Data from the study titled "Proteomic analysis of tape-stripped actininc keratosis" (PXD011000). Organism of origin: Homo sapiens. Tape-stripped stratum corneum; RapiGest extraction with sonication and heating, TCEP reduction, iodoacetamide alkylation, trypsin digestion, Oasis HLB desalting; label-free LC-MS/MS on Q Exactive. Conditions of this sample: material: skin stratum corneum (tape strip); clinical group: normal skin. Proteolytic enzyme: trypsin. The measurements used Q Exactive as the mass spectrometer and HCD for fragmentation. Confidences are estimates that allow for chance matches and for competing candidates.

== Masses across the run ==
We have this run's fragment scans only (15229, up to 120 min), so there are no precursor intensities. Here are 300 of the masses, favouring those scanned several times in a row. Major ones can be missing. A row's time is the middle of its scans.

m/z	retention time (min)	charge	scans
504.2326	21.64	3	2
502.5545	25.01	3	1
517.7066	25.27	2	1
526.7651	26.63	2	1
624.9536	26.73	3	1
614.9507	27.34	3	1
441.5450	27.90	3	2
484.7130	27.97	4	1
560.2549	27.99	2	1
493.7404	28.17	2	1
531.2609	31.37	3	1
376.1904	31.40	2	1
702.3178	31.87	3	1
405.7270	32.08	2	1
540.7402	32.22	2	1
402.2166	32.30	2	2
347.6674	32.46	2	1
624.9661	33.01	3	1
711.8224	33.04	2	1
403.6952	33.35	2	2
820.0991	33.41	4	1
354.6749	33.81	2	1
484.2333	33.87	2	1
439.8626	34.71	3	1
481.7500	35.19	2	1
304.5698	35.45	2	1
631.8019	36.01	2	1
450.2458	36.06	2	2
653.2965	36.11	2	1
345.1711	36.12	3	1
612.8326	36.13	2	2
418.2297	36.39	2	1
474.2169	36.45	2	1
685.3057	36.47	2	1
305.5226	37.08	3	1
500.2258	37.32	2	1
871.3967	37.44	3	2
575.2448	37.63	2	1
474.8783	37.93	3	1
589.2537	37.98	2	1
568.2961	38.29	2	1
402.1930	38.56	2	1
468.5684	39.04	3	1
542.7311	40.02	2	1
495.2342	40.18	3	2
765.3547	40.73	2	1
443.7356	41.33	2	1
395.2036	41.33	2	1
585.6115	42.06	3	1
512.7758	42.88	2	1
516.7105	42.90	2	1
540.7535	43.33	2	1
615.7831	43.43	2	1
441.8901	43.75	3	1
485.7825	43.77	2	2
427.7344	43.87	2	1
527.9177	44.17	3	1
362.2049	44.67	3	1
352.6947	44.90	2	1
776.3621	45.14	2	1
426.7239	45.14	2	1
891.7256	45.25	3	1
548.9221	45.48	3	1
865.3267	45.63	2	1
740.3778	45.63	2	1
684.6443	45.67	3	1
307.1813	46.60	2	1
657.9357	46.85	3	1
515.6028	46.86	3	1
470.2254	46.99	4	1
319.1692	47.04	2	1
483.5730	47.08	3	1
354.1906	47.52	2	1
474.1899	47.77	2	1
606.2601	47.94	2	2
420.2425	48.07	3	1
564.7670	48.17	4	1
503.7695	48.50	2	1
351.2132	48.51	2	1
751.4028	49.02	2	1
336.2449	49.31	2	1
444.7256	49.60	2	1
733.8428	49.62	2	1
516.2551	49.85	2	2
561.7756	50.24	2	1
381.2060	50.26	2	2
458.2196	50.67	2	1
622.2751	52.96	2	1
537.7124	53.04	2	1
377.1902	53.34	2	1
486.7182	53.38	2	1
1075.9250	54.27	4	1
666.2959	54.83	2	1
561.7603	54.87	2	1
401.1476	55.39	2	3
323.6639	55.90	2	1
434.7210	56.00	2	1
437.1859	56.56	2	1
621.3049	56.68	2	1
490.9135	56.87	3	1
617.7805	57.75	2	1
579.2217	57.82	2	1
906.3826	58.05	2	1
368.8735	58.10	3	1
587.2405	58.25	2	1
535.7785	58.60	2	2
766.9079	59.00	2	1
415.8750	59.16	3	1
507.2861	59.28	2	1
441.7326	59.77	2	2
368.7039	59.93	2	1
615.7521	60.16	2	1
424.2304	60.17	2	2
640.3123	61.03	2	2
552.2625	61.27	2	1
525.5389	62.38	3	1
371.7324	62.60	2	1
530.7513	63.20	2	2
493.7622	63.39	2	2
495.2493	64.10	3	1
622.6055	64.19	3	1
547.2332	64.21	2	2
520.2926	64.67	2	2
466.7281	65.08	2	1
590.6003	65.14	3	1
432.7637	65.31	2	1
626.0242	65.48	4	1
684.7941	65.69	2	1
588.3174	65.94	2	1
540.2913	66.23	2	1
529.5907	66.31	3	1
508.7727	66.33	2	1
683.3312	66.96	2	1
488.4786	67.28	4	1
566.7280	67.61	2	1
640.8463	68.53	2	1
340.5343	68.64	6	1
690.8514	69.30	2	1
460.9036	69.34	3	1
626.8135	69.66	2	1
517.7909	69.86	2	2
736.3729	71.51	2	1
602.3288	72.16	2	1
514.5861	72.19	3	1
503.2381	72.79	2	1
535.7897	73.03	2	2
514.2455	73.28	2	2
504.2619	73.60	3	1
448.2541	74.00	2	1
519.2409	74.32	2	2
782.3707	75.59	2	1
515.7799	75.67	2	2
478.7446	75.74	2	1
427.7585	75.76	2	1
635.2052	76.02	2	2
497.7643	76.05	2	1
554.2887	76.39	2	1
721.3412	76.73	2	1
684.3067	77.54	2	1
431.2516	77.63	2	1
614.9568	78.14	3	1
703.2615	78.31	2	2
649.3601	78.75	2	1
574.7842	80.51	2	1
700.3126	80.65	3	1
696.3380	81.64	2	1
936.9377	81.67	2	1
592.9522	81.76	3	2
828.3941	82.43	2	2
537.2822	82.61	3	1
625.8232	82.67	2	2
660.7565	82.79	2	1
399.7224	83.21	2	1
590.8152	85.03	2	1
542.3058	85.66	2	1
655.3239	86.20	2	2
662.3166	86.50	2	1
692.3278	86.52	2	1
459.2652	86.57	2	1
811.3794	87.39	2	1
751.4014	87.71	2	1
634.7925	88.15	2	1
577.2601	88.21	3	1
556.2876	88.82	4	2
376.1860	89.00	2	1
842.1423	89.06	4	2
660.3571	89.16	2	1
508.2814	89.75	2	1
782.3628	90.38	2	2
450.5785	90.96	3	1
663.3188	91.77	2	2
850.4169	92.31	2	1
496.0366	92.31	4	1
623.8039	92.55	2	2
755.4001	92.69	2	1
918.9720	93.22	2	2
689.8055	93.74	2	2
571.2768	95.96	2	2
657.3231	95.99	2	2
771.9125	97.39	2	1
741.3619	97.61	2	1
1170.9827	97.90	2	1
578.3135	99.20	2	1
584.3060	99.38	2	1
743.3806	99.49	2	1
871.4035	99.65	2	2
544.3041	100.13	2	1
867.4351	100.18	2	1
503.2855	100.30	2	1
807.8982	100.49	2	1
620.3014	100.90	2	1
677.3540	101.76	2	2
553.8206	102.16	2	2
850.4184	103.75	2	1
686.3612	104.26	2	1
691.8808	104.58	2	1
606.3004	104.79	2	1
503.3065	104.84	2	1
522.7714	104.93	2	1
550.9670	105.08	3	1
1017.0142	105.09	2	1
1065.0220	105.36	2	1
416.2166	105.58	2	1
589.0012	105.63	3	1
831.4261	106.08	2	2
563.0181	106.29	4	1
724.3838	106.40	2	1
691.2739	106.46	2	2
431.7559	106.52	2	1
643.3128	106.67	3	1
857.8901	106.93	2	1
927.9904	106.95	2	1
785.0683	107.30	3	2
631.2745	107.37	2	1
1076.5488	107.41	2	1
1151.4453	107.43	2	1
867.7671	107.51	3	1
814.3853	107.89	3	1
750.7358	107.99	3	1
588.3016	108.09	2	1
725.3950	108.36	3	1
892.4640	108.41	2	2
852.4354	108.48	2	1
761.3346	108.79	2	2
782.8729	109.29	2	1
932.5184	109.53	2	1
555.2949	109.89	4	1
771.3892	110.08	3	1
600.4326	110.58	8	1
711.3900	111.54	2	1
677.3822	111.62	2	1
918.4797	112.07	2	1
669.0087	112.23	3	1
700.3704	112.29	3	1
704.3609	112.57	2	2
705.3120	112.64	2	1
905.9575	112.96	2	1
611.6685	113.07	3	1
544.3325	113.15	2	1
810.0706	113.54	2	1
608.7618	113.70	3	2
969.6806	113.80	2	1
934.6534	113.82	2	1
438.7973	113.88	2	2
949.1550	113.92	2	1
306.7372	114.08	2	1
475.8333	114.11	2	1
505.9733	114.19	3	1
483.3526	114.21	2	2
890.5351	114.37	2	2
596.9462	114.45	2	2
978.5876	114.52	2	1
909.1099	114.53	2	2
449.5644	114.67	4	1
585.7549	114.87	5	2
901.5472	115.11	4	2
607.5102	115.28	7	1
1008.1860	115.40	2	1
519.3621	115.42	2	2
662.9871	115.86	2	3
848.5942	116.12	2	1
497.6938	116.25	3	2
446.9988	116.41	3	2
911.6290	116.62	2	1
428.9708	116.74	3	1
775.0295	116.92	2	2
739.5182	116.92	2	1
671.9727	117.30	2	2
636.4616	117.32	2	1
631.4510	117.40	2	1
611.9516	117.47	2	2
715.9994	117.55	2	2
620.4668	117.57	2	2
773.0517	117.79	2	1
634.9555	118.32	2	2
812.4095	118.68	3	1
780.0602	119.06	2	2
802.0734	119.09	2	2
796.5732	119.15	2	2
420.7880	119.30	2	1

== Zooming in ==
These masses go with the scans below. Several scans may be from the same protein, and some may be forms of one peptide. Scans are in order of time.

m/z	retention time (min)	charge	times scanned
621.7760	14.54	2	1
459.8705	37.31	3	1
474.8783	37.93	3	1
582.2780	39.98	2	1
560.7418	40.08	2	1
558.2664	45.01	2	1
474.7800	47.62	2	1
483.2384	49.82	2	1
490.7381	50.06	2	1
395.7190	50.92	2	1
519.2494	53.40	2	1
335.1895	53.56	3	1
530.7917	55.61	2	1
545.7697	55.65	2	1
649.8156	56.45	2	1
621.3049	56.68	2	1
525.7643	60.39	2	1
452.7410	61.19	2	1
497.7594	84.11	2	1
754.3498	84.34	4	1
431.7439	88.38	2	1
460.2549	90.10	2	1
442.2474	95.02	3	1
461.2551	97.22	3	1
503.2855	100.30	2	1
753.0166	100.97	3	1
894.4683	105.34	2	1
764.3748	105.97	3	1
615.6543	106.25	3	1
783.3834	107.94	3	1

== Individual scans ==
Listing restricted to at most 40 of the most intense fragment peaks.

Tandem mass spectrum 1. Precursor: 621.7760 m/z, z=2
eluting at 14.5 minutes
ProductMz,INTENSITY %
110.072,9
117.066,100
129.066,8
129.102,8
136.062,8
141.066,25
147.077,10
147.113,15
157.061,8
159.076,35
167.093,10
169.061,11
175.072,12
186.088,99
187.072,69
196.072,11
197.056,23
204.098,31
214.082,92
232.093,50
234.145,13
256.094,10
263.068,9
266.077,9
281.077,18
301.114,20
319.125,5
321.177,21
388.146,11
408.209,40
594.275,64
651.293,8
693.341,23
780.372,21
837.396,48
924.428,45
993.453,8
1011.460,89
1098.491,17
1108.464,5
Matched peaks:
ion	m/z
a1	117.066
y1-H2O	129.102
internal SS-CO	147.077
y1	147.113
internal SS-H2O	157.061
internal GE-CO	159.076
internal GE-H2O	169.061
internal SS	175.072
internal GE	187.072
a2	204.098
b2-H2O	214.082
b2	232.093
y2	234.145
b3-H2O	301.114
b3	319.125
y3	321.177
b4-H2O	388.146
y4	408.209
y6	594.275
y7	693.341
y8	780.372
y9	837.396
y10	924.428
y11-H2O	993.453
y11	1011.460
y12	1098.491
Best hit: (+57.02)-SSSSGSVGESSSK
Est. probability: 80%
Alternatives: none in contention
Protein: Keratin, type I cytoskeletal 10 (KRT10, P13645) (or a close relative), if the peptide is right

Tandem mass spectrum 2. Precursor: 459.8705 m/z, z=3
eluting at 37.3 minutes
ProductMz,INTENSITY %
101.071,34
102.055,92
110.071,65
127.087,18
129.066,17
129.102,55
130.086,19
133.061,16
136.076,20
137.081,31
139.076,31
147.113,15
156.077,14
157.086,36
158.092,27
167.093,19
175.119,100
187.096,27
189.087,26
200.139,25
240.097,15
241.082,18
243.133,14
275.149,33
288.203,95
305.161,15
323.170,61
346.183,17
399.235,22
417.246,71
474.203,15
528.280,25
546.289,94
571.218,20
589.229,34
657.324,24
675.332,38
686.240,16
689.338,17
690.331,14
Matched peaks:
ion	m/z
imm E	102.055
y1-NH3	158.092
y1	175.119
internal EI	243.133
y2	288.203
y3-H2O	399.235
y3	417.246
b4	474.203
y4-H2O	528.280
y4	546.289
b5-H2O	571.218
b5	589.229
y5-H2O	657.324
y5	675.332
b6-NH3	686.240
Best hit: M(+15.99)KD(-18.01)TDNEEEIR
Est. probability: 45%
Alternatives: M(+15.99)KDTD(-18.01)NEEEIR 35%; M(+15.99)KDT(-18.01)DNEEEIR 10%
Protein: Calmodulin-like protein 3 (CALML3, P27482)

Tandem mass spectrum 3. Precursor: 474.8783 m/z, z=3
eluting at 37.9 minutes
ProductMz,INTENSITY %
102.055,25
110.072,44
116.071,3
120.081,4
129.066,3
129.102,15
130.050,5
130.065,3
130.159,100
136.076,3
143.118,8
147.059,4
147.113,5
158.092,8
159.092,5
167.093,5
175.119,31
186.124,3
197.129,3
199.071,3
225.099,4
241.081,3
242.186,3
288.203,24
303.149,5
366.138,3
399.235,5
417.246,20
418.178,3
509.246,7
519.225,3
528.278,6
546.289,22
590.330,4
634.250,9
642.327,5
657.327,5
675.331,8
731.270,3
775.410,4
Matched peaks:
ion	m/z
imm E	102.055
a1	147.059
y1-NH3	158.092
y1	175.119
y2	288.203
b2	303.149
b6-NH3(2+)	366.138
y3-H2O	399.235
y3	417.246
b3	418.178
b4	519.225
y4-H2O	528.278
y4	546.289
b5	634.250
y5-H2O	657.327
y5	675.331
b6-NH3	731.270
Best hit: (+43.01)-MKDTDNEEEIR
Est. probability: 90%
Alternatives: none in contention
Protein: Calmodulin-like protein 3 (CALML3, P27482)

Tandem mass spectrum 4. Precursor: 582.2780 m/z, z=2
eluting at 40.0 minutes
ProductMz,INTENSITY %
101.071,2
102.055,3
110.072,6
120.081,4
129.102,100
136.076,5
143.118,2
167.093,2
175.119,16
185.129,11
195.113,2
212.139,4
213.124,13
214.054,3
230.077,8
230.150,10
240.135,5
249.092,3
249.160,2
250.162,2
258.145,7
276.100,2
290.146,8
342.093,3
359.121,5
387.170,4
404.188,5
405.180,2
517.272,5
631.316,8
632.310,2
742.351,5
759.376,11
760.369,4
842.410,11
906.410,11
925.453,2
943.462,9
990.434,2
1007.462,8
Matched peaks:
ion	m/z
imm Q	101.071
a1	129.102
y1	175.119
internal ND	230.077
a2	230.150
b2-H2O	240.135
internal TM(+15.99)	249.092
b2	258.145
internal M(+15.99)Q	276.100
y2	290.146
b3-H2O	387.170
y3	404.188
b3	405.180
y4	517.272
y5	631.316
b6-H2O	742.351
y6	759.376
b6	760.369
y7-CH4SO	842.410
y7	906.410
y8-CH4SO	943.462
y8-NH3	990.434
y8	1007.462
Best hit: (+57.02)-VTM(+15.99)QNLNDR
Est. probability: 85%
Alternatives: none in contention
Protein: Keratin, type I cytoskeletal 10 (KRT10, P13645) (or a close relative)

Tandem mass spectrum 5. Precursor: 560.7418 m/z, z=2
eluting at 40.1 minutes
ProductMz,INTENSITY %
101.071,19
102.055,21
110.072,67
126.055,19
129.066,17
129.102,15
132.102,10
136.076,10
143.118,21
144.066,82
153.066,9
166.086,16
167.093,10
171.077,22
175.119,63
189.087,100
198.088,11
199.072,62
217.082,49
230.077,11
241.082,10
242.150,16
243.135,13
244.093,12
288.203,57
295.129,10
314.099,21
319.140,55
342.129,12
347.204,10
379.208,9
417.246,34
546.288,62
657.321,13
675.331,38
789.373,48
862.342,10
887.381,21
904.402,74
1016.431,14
Against scan 3, the neutral mass is about 302.14 Da lighter. Recurring here: that scan's y1, y2, y3, y4 and y5. Moved by the same mass: that scan's b4 to 217.082 (b2 here).
Matched peaks:
ion	m/z
imm E	102.055
y1	175.119
a2	189.087
b2-H2O	199.072
b2	217.082
internal DN	230.077
internal EI	243.135
internal NE	244.093
y2	288.203
b3-H2O	314.099
y3	417.246
y4	546.288
y5-H2O	657.321
y5	675.331
y6	789.373
y7-NH3	887.381
y7	904.402
Best hit: DTDNEEEIR
Est. probability: 99%
Alternatives: none in contention
Protein: Calmodulin-like protein 3 (CALML3, P27482)

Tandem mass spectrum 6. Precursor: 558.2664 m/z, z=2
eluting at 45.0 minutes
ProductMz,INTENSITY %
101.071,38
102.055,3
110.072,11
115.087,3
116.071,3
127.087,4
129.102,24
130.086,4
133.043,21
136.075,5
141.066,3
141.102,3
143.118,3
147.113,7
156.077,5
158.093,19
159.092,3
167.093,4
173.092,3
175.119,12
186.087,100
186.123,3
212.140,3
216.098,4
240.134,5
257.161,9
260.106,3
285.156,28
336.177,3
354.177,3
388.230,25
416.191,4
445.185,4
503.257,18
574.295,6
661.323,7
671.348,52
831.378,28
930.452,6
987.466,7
Matched peaks:
ion	m/z
a1	101.071
imm C(cam)	133.043
a2	158.093
y1	175.119
b2	186.087
a3	257.161
internal VC(+57.02)	260.106
b3	285.156
y6(2+)	336.177
y3	388.230
y7(2+)	416.191
b4	445.185
y4	503.257
y5	574.295
y6	671.348
y7	831.378
y8	930.452
y9	987.466
Best hit: (+57.02)-AGVC(+57.02)PADNVR
Est. probability: 85%
Alternatives: none in contention
Protein: WAP four-disulfide core domain protein 12 (WFDC12, Q8WWY7)

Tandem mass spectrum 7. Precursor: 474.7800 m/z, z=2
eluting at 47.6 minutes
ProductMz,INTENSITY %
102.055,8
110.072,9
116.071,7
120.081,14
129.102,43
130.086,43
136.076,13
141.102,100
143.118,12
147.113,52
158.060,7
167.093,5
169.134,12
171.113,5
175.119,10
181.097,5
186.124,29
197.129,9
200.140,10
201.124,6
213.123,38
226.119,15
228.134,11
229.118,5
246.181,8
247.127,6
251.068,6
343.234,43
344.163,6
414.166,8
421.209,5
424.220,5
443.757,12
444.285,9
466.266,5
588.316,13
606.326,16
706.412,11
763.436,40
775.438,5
Matched peaks:
ion	m/z
y1-H2O	129.102
y1-NH3	130.086
imm Y	136.076
y1	147.113
internal PV-CO	169.134
b1	186.124
internal PV	197.129
internal VT	201.124
b2-NH3	226.119
y2	246.181
y3	343.234
internal GYVT	421.209
y4	444.285
prec-NH3(2+)	466.266
b5-H2O	588.316
b5	606.326
y6	706.412
y7	763.436
Best hit: (+57.02)-KGYVTPVK
Est. probability: 85%
Alternatives: none in contention
Protein: Cathepsin L2 (CTSV, O60911) (or a close relative)

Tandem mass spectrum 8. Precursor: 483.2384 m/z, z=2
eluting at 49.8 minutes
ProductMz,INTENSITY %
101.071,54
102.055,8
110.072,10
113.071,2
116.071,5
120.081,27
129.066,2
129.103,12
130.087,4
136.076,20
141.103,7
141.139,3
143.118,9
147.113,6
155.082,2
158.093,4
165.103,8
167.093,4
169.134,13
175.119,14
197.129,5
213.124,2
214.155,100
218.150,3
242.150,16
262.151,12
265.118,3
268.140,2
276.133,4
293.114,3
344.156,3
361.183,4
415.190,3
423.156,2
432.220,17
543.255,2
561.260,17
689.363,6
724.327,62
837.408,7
Matched peaks:
ion	m/z
a1	101.071
imm E	102.055
b1	129.066
imm Y	136.076
y1-NH3	158.093
y1	175.119
a2	214.155
b2	242.150
internal YE-CO	265.118
internal YE	293.114
y3-NH3	344.156
y3	361.183
y4-NH3	415.190
y4	432.220
y5-H2O	543.255
y5	561.260
y6	724.327
y7	837.408
Best hit: (+57.02)-ALYEAGER
Est. probability: 90%
Alternatives: none in contention
Protein: Annexin A1 (ANXA1, P04083)

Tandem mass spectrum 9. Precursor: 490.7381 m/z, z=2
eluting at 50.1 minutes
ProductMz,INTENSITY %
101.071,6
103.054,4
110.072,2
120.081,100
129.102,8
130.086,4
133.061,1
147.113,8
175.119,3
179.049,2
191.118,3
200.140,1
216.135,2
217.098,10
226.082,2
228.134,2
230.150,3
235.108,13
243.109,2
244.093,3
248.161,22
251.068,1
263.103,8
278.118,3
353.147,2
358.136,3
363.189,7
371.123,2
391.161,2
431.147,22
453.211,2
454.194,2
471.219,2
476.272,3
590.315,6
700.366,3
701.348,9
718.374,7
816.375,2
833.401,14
Matched peaks:
ion	m/z
imm Q	101.071
imm F	120.081
y1-H2O	129.102
y1-NH3	130.086
y1	147.113
internal NL-CO	200.140
internal NL	228.134
y2-H2O	230.150
a2	235.108
internal QN	243.109
internal DQ	244.093
y2	248.161
b2	263.103
internal DQN	358.136
y3	363.189
b3	391.161
internal DQNL	471.219
y4	476.272
y5	590.315
y6-H2O	700.366
y6-NH3	701.348
y6	718.374
y7-NH3	816.375
y7	833.401
Best hit: FDQNLDTK
Est. probability: 99%
Alternatives: none in contention
Protein: Cathepsin L2 (CTSV, O60911)

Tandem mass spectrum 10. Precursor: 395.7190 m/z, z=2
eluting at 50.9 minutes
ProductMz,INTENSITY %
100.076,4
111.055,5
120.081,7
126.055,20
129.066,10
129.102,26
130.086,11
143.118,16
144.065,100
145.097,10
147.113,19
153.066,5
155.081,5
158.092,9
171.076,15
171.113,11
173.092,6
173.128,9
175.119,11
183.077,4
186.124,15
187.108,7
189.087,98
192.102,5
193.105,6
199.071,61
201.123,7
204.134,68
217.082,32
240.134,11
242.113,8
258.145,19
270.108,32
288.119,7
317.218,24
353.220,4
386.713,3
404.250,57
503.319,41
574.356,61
Matched peaks:
ion	m/z
y1-H2O	129.102
y1-NH3	130.086
internal AV-CO	143.118
internal TA-CO	145.097
y1	147.113
internal TA-H2O	155.081
internal AV	171.113
internal TA	173.092
internal SL-CO	173.128
y2-H2O	186.124
y2-NH3	187.108
a2	189.087
b2-H2O	199.071
internal SL	201.123
y2	204.134
b2	217.082
internal AVS-H2O	240.134
internal AVS	258.145
b3-H2O	270.108
b3	288.119
y3	317.218
prec-H2O(2+)	386.713
y4	404.250
y5	503.319
y6	574.356
Best hit: DTAVSLGK
Est. probability: 99%
Alternatives: none in contention
Protein: Retroviral-like aspartic protease 1 (ASPRV1, Q53RT3)

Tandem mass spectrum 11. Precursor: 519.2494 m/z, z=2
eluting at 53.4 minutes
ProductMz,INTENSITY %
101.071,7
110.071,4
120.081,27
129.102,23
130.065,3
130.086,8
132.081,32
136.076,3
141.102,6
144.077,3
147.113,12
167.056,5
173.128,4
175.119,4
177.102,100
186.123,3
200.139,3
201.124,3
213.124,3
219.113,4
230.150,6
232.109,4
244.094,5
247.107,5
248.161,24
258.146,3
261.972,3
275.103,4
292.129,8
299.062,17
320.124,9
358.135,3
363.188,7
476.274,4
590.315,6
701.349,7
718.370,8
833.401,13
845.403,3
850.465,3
Against scan 9, the neutral mass is about 57.02 Da heavier. Shared peaks include that scan's y1, y2, y3, y4, y5, y6 and y7. Moved by the same mass: scan 9's b2 to 320.124.
Matched peaks:
ion	m/z
imm Q	101.071
imm F	120.081
y1-H2O	129.102
y1-NH3	130.086
y1	147.113
a1	177.102
y2-H2O	230.150
internal DQ	244.094
y2	248.161
a2	292.129
b2	320.124
internal DQN	358.135
y3	363.188
y4	476.274
y5	590.315
y6-NH3	701.349
y6	718.370
y7	833.401
Best hit: (+57.02)-FDQNLDTK
Est. probability: 85%
Alternatives: none in contention
Protein: Cathepsin L2 (CTSV, O60911)

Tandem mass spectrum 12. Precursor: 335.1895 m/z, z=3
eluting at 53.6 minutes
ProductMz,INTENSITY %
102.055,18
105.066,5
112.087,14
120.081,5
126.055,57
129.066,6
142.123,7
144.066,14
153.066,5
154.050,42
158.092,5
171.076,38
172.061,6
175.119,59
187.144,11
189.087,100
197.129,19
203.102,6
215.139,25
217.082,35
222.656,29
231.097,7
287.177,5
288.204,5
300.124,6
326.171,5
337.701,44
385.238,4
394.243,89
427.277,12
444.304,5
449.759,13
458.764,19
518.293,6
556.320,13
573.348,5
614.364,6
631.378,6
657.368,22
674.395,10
Matched peaks:
ion	m/z
imm E	102.055
imm R-NH3	112.087
y1-NH3	158.092
y1	175.119
internal IT-CO	187.144
a2	189.087
internal IT-H2O	197.129
internal TE-CO	203.102
internal IT	215.139
b2	217.082
y3(2+)	222.656
internal TE	231.097
y4(2+)	287.177
y5(2+)	337.701
y6-H2O(2+)	385.238
y6(2+)	394.243
y3-NH3	427.277
y3	444.304
y7-H2O(2+)	449.759
y7(2+)	458.764
y4-NH3	556.320
y4	573.348
y5-NH3	657.368
y5	674.395
Best hit: SEITELRR
Est. probability: 99%
Alternatives: none in contention
Protein: Keratin, type I cytoskeletal 10 (KRT10, P13645) (or a close relative)

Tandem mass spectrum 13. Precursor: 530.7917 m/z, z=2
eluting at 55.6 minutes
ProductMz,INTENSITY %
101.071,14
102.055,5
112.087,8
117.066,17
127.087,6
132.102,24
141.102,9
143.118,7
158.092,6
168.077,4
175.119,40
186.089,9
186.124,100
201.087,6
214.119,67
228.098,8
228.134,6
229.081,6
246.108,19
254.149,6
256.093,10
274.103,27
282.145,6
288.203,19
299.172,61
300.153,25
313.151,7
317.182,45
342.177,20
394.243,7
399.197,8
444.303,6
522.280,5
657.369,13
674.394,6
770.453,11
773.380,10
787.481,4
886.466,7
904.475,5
Against scan 12, this peptide measures about 57.02 Da heavier. Recurring here: that scan's y1, y3, y5 and y6(2+). Shifted by that mass: that scan's b2 to 274.103.
Matched peaks:
ion	m/z
imm E	102.055
imm R-NH3	112.087
a1	117.066
y1-NH3	158.092
y1	175.119
a2	246.108
b2-H2O	256.093
b2	274.103
y6(2+)	394.243
y3	444.303
prec-NH3(2+)	522.280
y5-NH3	657.369
y5	674.394
y6-NH3	770.453
y6	787.481
b7	886.466
Best hit: (+57.02)-SEITELRR
Est. probability: 50%
Alternatives: SE(+57.02)ITELRR 10%
Protein: Keratin, type I cytoskeletal 10 (KRT10, P13645) (or a close relative), if the peptide is right

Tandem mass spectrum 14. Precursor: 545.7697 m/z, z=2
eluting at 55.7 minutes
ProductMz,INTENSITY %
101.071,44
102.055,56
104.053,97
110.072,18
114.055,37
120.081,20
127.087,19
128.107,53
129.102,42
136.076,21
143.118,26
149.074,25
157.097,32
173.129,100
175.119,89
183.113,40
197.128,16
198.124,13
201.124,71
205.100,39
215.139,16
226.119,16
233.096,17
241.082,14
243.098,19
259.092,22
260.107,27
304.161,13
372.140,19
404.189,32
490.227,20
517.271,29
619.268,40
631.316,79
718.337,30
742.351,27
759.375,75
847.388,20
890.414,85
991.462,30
Against scan 4, this peptide measures about 73.02 Da lighter. Recurring here: that scan's y1, y3, y4, y5 and y6.
Matched peaks:
ion	m/z
imm Q	101.071
imm M	104.053
a2	173.129
y1	175.119
b2-H2O	183.113
b2	201.124
internal TM-CO	205.100
internal TM	233.096
internal MQ	260.107
y3	404.189
y4	517.271
y5	631.316
y6-NH3	742.351
y6	759.375
y7	890.414
y8	991.462
Best hit: VTMQNLNDR
Est. probability: 99%
Alternatives: none in contention
Protein: Keratin, type I cytoskeletal 10 (KRT10, P13645) (or a close relative)

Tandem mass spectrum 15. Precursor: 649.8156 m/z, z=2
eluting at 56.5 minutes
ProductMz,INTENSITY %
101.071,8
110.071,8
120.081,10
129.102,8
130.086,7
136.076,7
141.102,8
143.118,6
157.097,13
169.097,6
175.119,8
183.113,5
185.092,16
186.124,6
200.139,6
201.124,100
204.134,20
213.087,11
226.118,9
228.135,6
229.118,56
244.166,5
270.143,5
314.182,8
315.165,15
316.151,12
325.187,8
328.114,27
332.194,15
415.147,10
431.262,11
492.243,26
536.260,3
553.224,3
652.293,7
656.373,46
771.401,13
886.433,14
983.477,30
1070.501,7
Matched peaks: -
Best hit: no confident match

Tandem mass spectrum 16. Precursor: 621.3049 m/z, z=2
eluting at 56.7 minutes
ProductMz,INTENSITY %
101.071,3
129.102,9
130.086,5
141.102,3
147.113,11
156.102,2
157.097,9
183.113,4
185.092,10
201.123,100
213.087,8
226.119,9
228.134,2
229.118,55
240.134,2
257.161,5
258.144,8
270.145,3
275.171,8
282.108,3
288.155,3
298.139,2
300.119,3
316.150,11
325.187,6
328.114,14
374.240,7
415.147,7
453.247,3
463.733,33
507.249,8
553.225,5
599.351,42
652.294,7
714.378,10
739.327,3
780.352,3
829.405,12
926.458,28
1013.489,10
Matched peaks:
ion	m/z
imm Q	101.071
y1-H2O	129.102
y1-NH3	130.086
y1	147.113
internal SP-CO	157.097
internal SP	185.092
a2	201.123
internal PD	213.087
internal PQ	226.119
internal QV	228.134
b2	229.118
y2-H2O	257.161
y2-NH3	258.144
y2	275.171
internal SPD-H2O	282.108
a3	288.155
b3-H2O	298.139
internal SPD	300.119
b3	316.150
internal PQV	325.187
internal PDD	328.114
y3	374.240
internal SPDD	415.147
internal PQVQ	453.247
y8(2+)	463.733
y9(2+)	507.249
internal PDDPQ	553.225
y5	599.351
internal PDDPQV	652.294
y6	714.378
y7	829.405
y8	926.458
y9	1013.489
Best hit: DLSPDDPQVQK
Est. probability: 99%
Alternatives: none in contention
Protein: Cystatin-M (CST6, Q15828)

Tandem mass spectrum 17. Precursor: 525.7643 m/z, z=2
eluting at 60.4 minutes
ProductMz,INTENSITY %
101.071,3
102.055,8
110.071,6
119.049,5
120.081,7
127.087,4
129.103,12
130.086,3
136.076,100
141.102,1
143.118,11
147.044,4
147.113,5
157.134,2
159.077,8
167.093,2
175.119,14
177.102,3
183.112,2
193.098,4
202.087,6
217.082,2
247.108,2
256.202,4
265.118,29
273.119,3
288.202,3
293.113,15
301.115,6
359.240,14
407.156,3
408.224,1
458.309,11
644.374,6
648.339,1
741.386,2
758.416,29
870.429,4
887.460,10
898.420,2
Matched peaks:
ion	m/z
imm E	102.055
imm Y	136.076
y1	175.119
a2	265.118
internal NE(+57.02)-CO	273.119
y2	288.202
b2	293.113
internal NE(+57.02)	301.115
y3	359.240
b3	407.156
y4	458.309
y5	644.374
y6-NH3	741.386
y6	758.416
y7-NH3	870.429
y7	887.460
Best hit: YENE(+57.02)VALR
Est. probability: 90%
Alternatives: none in contention
Protein: Keratin, type I cytoskeletal 10 (KRT10, P13645) (or a close relative)

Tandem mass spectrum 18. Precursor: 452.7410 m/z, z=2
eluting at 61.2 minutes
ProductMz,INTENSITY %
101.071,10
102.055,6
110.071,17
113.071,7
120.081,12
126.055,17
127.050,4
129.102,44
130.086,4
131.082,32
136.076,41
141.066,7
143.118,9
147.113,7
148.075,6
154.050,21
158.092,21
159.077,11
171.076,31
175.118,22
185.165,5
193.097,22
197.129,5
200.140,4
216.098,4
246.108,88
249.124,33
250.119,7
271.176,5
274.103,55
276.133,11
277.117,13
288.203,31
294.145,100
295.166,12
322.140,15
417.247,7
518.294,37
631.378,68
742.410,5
Matched peaks:
ion	m/z
imm E	102.055
y1-NH3	158.092
y1	175.118
a2	246.108
y2-NH3	271.176
b2	274.103
y2	288.203
y3	417.247
y4	518.294
y5	631.378
y6-H2O	742.410
Best hit: (+57.02)-SEITELR
Est. probability: 70%
Alternatives: none in contention
Protein: Keratin, type I cytoskeletal 10 (KRT10, P13645) (or a close relative), if the peptide is right

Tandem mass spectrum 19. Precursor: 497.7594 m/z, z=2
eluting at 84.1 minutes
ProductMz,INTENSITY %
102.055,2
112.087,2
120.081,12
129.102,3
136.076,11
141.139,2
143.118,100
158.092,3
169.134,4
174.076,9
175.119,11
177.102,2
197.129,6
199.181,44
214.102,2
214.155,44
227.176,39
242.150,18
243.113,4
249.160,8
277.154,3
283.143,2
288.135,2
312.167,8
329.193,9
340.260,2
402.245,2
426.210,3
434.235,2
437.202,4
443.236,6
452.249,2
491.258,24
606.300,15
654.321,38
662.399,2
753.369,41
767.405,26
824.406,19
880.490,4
Matched peaks:
ion	m/z
imm R-NH3	112.087
imm F	120.081
imm Y	136.076
a1	143.118
y1-NH3	158.092
y1	175.119
a2	214.155
b2	242.150
y3-NH3	312.167
y3	329.193
y4-NH3	426.210
y4	443.236
y5	606.300
y6	753.369
y7	824.406
Best hit: (+57.02)-LAFYNPGR
Est. probability: 85%
Alternatives: none in contention
Protein: Serpin A12 (SERPINA12, Q8IW75)

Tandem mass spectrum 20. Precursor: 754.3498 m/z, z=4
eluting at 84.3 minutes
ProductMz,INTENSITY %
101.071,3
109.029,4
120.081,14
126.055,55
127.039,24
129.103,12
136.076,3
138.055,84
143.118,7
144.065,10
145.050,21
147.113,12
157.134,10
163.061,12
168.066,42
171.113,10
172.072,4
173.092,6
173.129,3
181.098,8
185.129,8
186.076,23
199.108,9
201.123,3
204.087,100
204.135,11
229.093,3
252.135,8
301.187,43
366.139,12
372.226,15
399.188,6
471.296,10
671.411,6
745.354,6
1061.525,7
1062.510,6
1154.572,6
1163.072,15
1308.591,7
Matched peaks:
ion	m/z
imm F	120.081
y1-H2O	129.103
imm Y	136.076
ox HexNAc fragment	138.055
internal VA-CO	143.118
ox HexNAc fragment	144.065
y1	147.113
ox HexNAc-2H2O	168.066
internal VA	171.113
internal TV-CO	173.129
ox HexNAc-H2O	186.076
internal TV	201.123
ox HexNAc	204.087
y2	204.135
y3	301.187
ox HexHexNAc	366.139
y4	372.226
y5	471.296
y7	671.411
Y0(2+)	1061.525
Y1(2+)	1163.072
Best hit: YRPENSVAN(+892.32)DTGFTVVAPGK
Est. probability: 90%
Alternatives: none in contention
Protein: Cathepsin L2 (CTSV, O60911)

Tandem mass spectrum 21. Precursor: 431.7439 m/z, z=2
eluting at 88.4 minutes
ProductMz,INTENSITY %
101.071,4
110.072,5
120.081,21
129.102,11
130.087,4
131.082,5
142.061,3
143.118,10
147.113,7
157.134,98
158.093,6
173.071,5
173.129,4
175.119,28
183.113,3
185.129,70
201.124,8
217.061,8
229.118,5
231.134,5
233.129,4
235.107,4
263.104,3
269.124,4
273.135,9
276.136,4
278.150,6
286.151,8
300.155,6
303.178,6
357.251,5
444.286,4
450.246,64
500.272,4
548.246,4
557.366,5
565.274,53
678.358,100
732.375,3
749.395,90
Matched peaks:
ion	m/z
imm Q	101.071
imm F	120.081
a2	157.134
y1-NH3	158.093
y1	175.119
b2	185.129
internal LD-CO	201.124
internal LD	229.118
internal DF-CO	235.107
internal DF	263.104
internal FQ	276.136
y2-NH3	286.151
internal ALD	300.155
y2	303.178
y3	450.246
y4-NH3	548.246
y4	565.274
y5	678.358
y6-NH3	732.375
y6	749.395
Best hit: IALDFQR
Est. probability: 99%
Alternatives: none in contention
Protein: Galectin-3 (LGALS3, P17931)

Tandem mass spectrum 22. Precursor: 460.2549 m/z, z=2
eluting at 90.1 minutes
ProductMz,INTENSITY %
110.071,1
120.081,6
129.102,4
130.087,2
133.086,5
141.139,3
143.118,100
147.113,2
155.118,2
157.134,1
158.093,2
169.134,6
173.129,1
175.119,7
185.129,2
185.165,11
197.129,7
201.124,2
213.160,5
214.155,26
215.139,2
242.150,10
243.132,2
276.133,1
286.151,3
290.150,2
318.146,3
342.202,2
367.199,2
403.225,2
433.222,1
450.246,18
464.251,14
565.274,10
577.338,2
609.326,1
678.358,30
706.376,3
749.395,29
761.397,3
Compared with scan 21, this peptide measures about 57.02 Da heavier. Recurring here: that scan's y1, y3, y4, y5 and y6. Moved by the same mass: that scan's b2 to 242.150.
Matched peaks:
ion	m/z
imm F	120.081
a1	143.118
internal AL-CO	157.134
y1-NH3	158.093
y1	175.119
internal AL	185.129
a2	214.155
b2	242.150
internal FQ	276.133
y2-NH3	286.151
y3-NH3	433.222
y3	450.246
y4	565.274
y5	678.358
y6	749.395
Best hit: (+57.02)-IALDFQR
Est. probability: 90%
Alternatives: none in contention
Protein: Galectin-3 (LGALS3, P17931)

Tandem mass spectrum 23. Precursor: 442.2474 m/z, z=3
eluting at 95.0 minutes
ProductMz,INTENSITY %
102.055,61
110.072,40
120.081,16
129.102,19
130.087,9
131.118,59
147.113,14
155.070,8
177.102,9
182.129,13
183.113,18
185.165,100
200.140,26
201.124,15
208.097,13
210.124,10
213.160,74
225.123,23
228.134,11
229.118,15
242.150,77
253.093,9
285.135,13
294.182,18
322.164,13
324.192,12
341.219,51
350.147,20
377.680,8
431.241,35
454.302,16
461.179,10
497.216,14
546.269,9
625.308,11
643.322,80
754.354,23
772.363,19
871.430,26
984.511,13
Matched peaks:
ion	m/z
imm E	102.055
imm H	110.072
imm F	120.081
y1-H2O	129.102
y1-NH3	130.087
y1	147.113
internal VL-CO	185.165
internal QV-CO	200.140
internal VE-CO	201.124
internal VL	213.160
b2-NH3	225.123
internal QV	228.134
internal VE	229.118
b2	242.150
internal DH	253.093
internal HF	285.135
y2	294.182
y5(2+)	322.164
b3-NH3	324.192
b3	341.219
internal PDH	350.147
y6-H2O(2+)	377.680
y3	431.241
b4	454.302
internal PDHF	497.216
y4	546.269
y5-H2O	625.308
y5	643.322
y6-H2O	754.354
y6	772.363
y7	871.430
y8	984.511
Best hit: IQVLVEPDHFK
Est. probability: 99%
Alternatives: none in contention
Protein: Galectin-3 (LGALS3, P17931)

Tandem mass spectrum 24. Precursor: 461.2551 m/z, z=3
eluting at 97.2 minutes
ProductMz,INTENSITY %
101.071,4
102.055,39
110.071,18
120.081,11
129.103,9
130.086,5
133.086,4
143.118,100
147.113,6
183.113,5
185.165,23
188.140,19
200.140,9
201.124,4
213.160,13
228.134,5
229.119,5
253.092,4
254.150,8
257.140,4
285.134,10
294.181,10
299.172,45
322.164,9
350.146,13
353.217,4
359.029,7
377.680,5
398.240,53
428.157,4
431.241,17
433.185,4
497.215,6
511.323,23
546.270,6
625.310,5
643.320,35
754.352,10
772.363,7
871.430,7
Relative to scan 23, the neutral mass is about 57.02 Da heavier. Recurring here: that scan's y1, y2, y3, y4, y5, y5(2+), y6 and y7. Shifted by that mass: that scan's b2 to 299.172, b3 to 398.240, b4 to 511.323.
Matched peaks:
ion	m/z
imm Q	101.071
imm E	102.055
imm H	110.071
imm F	120.081
y1-H2O	129.103
y1-NH3	130.086
a1	143.118
y1	147.113
internal VL-CO	185.165
internal QV-CO	200.140
internal VE-CO	201.124
internal VL	213.160
internal QV	228.134
internal VE	229.119
internal DH	253.092
internal HF-CO	257.140
internal HF	285.134
y2	294.181
b2	299.172
y5(2+)	322.164
internal PDH	350.146
y6-H2O(2+)	377.680
b3	398.240
y3	431.241
internal PDHF	497.215
b4	511.323
y4	546.270
y5-H2O	625.310
y5	643.320
y6-H2O	754.352
y6	772.363
y7	871.430
Best hit: (+57.02)-IQVLVEPDHFK
Est. probability: 75%
Alternatives: none in contention
Protein: Galectin-3 (LGALS3, P17931), if the peptide is right

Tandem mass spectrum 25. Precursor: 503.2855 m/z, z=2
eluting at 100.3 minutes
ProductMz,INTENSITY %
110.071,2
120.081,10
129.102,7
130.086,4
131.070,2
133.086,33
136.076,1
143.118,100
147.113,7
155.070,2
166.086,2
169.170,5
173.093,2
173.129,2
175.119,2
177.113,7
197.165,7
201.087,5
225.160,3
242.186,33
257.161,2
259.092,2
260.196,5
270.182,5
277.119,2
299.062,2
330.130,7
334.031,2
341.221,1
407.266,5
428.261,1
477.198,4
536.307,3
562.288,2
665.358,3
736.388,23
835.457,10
Matched peaks:
ion	m/z
imm F	120.081
y1-H2O	129.102
y1-NH3	130.086
a1	143.118
y1	147.113
internal AE-CO	173.093
internal AE	201.087
a2	242.186
internal EE	259.092
y2	260.196
b2	270.182
internal EF	277.119
internal AEE	330.130
b3	341.221
y3	407.266
internal AEEF	477.198
y4	536.307
y6	736.388
y7	835.457
Best hit: (+57.02)-IVAEEFLK
Est. probability: 90%
Alternatives: none in contention
Protein: Actin-related protein 2/3 complex subunit 4 (ARPC4, P59998)

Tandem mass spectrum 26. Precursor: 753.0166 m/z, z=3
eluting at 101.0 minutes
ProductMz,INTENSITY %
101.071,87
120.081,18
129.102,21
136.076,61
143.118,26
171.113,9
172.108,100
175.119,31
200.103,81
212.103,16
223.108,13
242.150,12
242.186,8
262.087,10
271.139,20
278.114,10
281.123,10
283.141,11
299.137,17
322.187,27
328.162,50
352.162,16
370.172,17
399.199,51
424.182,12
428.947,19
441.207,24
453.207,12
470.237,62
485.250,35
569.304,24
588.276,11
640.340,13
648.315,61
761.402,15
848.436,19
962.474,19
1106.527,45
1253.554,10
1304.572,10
Matched peaks:
ion	m/z
a1	101.071
imm F	120.081
imm Y	136.076
internal AV-CO	143.118
internal AV	171.113
a2	172.108
y1	175.119
b2	200.103
internal AAV	242.150
internal NM(+15.99)	262.087
internal AQA	271.139
internal YN	278.114
y2	322.187
b3	328.162
b4	399.199
b5-NH3	453.207
b5	470.237
y3	485.250
b6	569.304
b7	640.340
y4	648.315
y5	761.402
y6	848.436
y7	962.474
y9	1106.527
y10	1253.554
Best hit: (+57.02)-AAQAAVASYNM(+15.99)GSNSIYYFR
Est. probability: 75%
Alternatives: none in contention
Protein: Cystatin-M (CST6, Q15828), if the peptide is right

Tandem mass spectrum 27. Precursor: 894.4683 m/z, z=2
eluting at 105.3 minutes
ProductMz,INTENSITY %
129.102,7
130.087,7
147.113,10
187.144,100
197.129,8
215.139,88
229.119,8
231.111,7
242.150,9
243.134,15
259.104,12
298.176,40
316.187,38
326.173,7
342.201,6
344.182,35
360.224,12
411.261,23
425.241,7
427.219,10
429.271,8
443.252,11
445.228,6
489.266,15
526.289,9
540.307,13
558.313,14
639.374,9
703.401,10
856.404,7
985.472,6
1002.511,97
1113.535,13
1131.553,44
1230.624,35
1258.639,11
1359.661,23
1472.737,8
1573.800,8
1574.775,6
Matched peaks:
ion	m/z
y1-H2O	129.102
y1-NH3	130.087
y1	147.113
a2	187.144
b2-H2O	197.129
b2	215.139
internal EV	229.119
internal LE	243.134
b3-H2O	298.176
b3	316.187
internal VEP	326.173
internal LEV	342.201
internal TLE	344.182
y3	360.224
b4-H2O	411.261
b4	429.271
internal TLEV	443.252
y4	489.266
b5-H2O	540.307
b5	558.313
b6-H2O	639.374
y6	703.401
y9	1002.511
y10-H2O	1113.535
y10	1131.553
y11	1230.624
y12	1359.661
y13	1472.737
y14	1573.800
Best hit: TITLEVEPSDTIENVK
Est. probability: 99%
Alternatives: none in contention
Protein: Ubiquitin-ribosomal protein eL40 fusion protein (UBA52, P62987) (or a close relative)

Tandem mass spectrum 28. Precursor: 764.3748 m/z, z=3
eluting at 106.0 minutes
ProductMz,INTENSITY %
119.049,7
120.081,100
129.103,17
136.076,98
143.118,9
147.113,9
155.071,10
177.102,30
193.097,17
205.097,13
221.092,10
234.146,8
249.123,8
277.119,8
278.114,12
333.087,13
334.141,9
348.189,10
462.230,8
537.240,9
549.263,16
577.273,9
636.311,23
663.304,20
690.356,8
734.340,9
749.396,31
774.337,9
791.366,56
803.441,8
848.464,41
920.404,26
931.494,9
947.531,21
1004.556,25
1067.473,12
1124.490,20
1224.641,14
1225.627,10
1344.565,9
Matched peaks:
ion	m/z
imm F	120.081
y1-H2O	129.103
imm Y	136.076
y1	147.113
internal GF-CO	177.102
internal GY-CO	193.097
internal GF	205.097
internal GY	221.092
y2	234.146
internal FE-CO	249.123
internal FE	277.119
internal GYG	278.114
internal GFE	334.141
y3	348.189
y4	462.230
b5	537.240
y5	549.263
b6	636.311
y6	663.304
y7	734.340
b7	749.396
y8-NH3	774.337
y8	791.366
b8	848.464
y9	920.404
b9	947.531
b10	1004.556
y10	1067.473
y11	1124.490
b12	1224.641
Best hit: NLDHGVLVVGYGFEGANSNNSK
Est. probability: 99%
Alternatives: none in contention
Protein: Cathepsin L2 (CTSV, O60911)

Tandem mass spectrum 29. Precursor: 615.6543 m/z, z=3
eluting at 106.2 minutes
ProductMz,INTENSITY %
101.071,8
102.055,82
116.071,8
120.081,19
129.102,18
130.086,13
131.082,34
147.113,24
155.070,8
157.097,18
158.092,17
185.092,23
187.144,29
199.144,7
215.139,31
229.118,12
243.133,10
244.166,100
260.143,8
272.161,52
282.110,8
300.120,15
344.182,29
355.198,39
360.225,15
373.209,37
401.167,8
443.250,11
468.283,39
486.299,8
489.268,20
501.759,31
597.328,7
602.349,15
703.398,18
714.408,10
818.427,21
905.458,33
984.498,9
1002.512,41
Compared with scan 27, this peptide measures about 57.02 Da heavier. The peaks in common include that scan's y1, y3, y4, y6 and y9. Shifted by that mass: that scan's b2 to 272.161, b3 to 373.209.
Matched peaks:
ion	m/z
imm E	102.055
y1-H2O	129.102
y1-NH3	130.086
a1	131.082
y1	147.113
internal PS-CO	157.097
internal PS	185.092
internal IT-CO	187.144
internal IT	215.139
internal EV	229.118
internal LE	243.133
a2	244.166
b2	272.161
internal PSD-H2O	282.110
internal PSD	300.120
internal TLE	344.182
b3-H2O	355.198
y3	360.225
b3	373.209
internal PSDT	401.167
internal TLEV	443.250
b4-H2O	468.283
y4	489.268
y9(2+)	501.759
b5-H2O	597.328
y5	602.349
y6	703.398
b6	714.408
y7	818.427
y8	905.458
y9-H2O	984.498
y9	1002.512
Best hit: (+57.02)-TITLEVEPSDTIENVK
Est. probability: 70%
Alternatives: none in contention
Protein: Ubiquitin-ribosomal protein eL40 fusion protein (UBA52, P62987) (or a close relative), if the peptide is right

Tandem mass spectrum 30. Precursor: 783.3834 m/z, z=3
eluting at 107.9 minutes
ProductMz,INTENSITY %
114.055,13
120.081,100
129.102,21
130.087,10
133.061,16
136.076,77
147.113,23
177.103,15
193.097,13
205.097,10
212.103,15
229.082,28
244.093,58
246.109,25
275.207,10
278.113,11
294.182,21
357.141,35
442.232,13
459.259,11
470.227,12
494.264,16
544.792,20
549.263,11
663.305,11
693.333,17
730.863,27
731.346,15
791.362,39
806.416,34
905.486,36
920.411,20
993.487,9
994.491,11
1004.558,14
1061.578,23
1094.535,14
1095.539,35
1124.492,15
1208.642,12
Matched peaks:
ion	m/z
imm F	120.081
y1-H2O	129.102
y1-NH3	130.087
imm Y	136.076
y1	147.113
internal GF-CO	177.103
internal GF	205.097
internal GYG	278.113
b9-NH3(2+)	494.264
y5	549.263
y6	663.305
b6	693.333
y8	791.362
b7	806.416
b8	905.486
y9	920.411
y19-H2O(2+)	994.491
b9	1004.558
b10	1061.578
y11	1124.492
Best hit: NLDH(+57.02)GVLVVGYGFEGANSNNSK
Est. probability: 45%
Alternatives: (+57.02)-NLDHGVLVVGYGFEGANSNNSK 15%
Protein: Cathepsin L2 (CTSV, O60911), if the peptide is right

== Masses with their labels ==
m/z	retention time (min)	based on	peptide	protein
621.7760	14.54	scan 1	(+57.02)-SSSSGSVGESSSK (uncertain)	KRT10 (or a close relative), if the peptide is right
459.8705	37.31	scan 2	M(+15.99)KD(-18.01)TDNEEEIR (site uncertain)	CALML3
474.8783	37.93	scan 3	(+43.01)-MKDTDNEEEIR	CALML3
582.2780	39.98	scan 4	(+57.02)-VTM(+15.99)QNLNDR	KRT10 (or a close relative)
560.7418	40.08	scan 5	DTDNEEEIR	CALML3
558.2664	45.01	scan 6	(+57.02)-AGVC(+57.02)PADNVR	WFDC12
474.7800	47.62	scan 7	(+57.02)-KGYVTPVK	CTSV (or a close relative)
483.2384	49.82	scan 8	(+57.02)-ALYEAGER	ANXA1
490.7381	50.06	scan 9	FDQNLDTK	CTSV
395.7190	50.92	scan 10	DTAVSLGK	ASPRV1
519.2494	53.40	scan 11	(+57.02)-FDQNLDTK	CTSV
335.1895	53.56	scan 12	SEITELRR	KRT10 (or a close relative)
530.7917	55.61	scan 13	(+57.02)-SEITELRR (uncertain)	KRT10 (or a close relative), if the peptide is right
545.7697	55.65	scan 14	VTMQNLNDR	KRT10 (or a close relative)
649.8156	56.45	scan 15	not assigned	-
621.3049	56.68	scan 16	DLSPDDPQVQK	CST6
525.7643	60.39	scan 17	YENE(+57.02)VALR	KRT10 (or a close relative)
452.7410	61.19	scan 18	(+57.02)-SEITELR (uncertain)	KRT10 (or a close relative), if the peptide is right
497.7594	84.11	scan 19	(+57.02)-LAFYNPGR	SERPINA12
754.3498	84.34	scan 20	YRPENSVAN(+892.32)DTGFTVVAPGK	CTSV
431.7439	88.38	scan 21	IALDFQR	LGALS3
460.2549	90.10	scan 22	(+57.02)-IALDFQR	LGALS3
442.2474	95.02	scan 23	IQVLVEPDHFK	LGALS3
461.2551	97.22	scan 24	(+57.02)-IQVLVEPDHFK (uncertain)	LGALS3, if the peptide is right
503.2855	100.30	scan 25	(+57.02)-IVAEEFLK	ARPC4
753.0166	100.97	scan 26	(+57.02)-AAQAAVASYNM(+15.99)GSNSIYYFR (uncertain)	CST6, if the peptide is right
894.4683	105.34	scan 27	TITLEVEPSDTIENVK	UBA52 (or a close relative)
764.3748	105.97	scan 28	NLDHGVLVVGYGFEGANSNNSK	CTSV
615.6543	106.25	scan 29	(+57.02)-TITLEVEPSDTIENVK (uncertain)	UBA52 (or a close relative), if the peptide is right
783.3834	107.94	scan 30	NLDH(+57.02)GVLVVGYGFEGANSNNSK (only a guess)	CTSV, if the peptide is right

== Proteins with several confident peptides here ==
- Scans 2, 3 and 5: 2 peptides of Calmodulin-like protein 3 (CALML3, P27482). These scans cover residues 77-87 of its 149 residues.
- Scans 4, 12, 14 and 17: 3 peptides of Keratin, type I cytoskeletal 10 (KRT10, P13645). These scans cover residues 148-156, 238-245 and 363-370 of its 584 residues. 1 of the peptides could also come from a close relative. Scans 1, 13 and 18 may belong here too.
- Scans 7, 9, 11, 20 and 28: 4 peptides of Cathepsin L2 (CTSV, O60911). These scans cover residues 21-28, 123-130, 213-232 and 274-295 of its 334 residues. 1 of the peptides could also come from a close relative. Scan 30 may belong here too.
- Scans 21, 22 and 23: 2 peptides of Galectin-3 (LGALS3, P17931). These scans cover residues 145-151 and 200-210 of its 250 residues. Scan 24 may belong here too.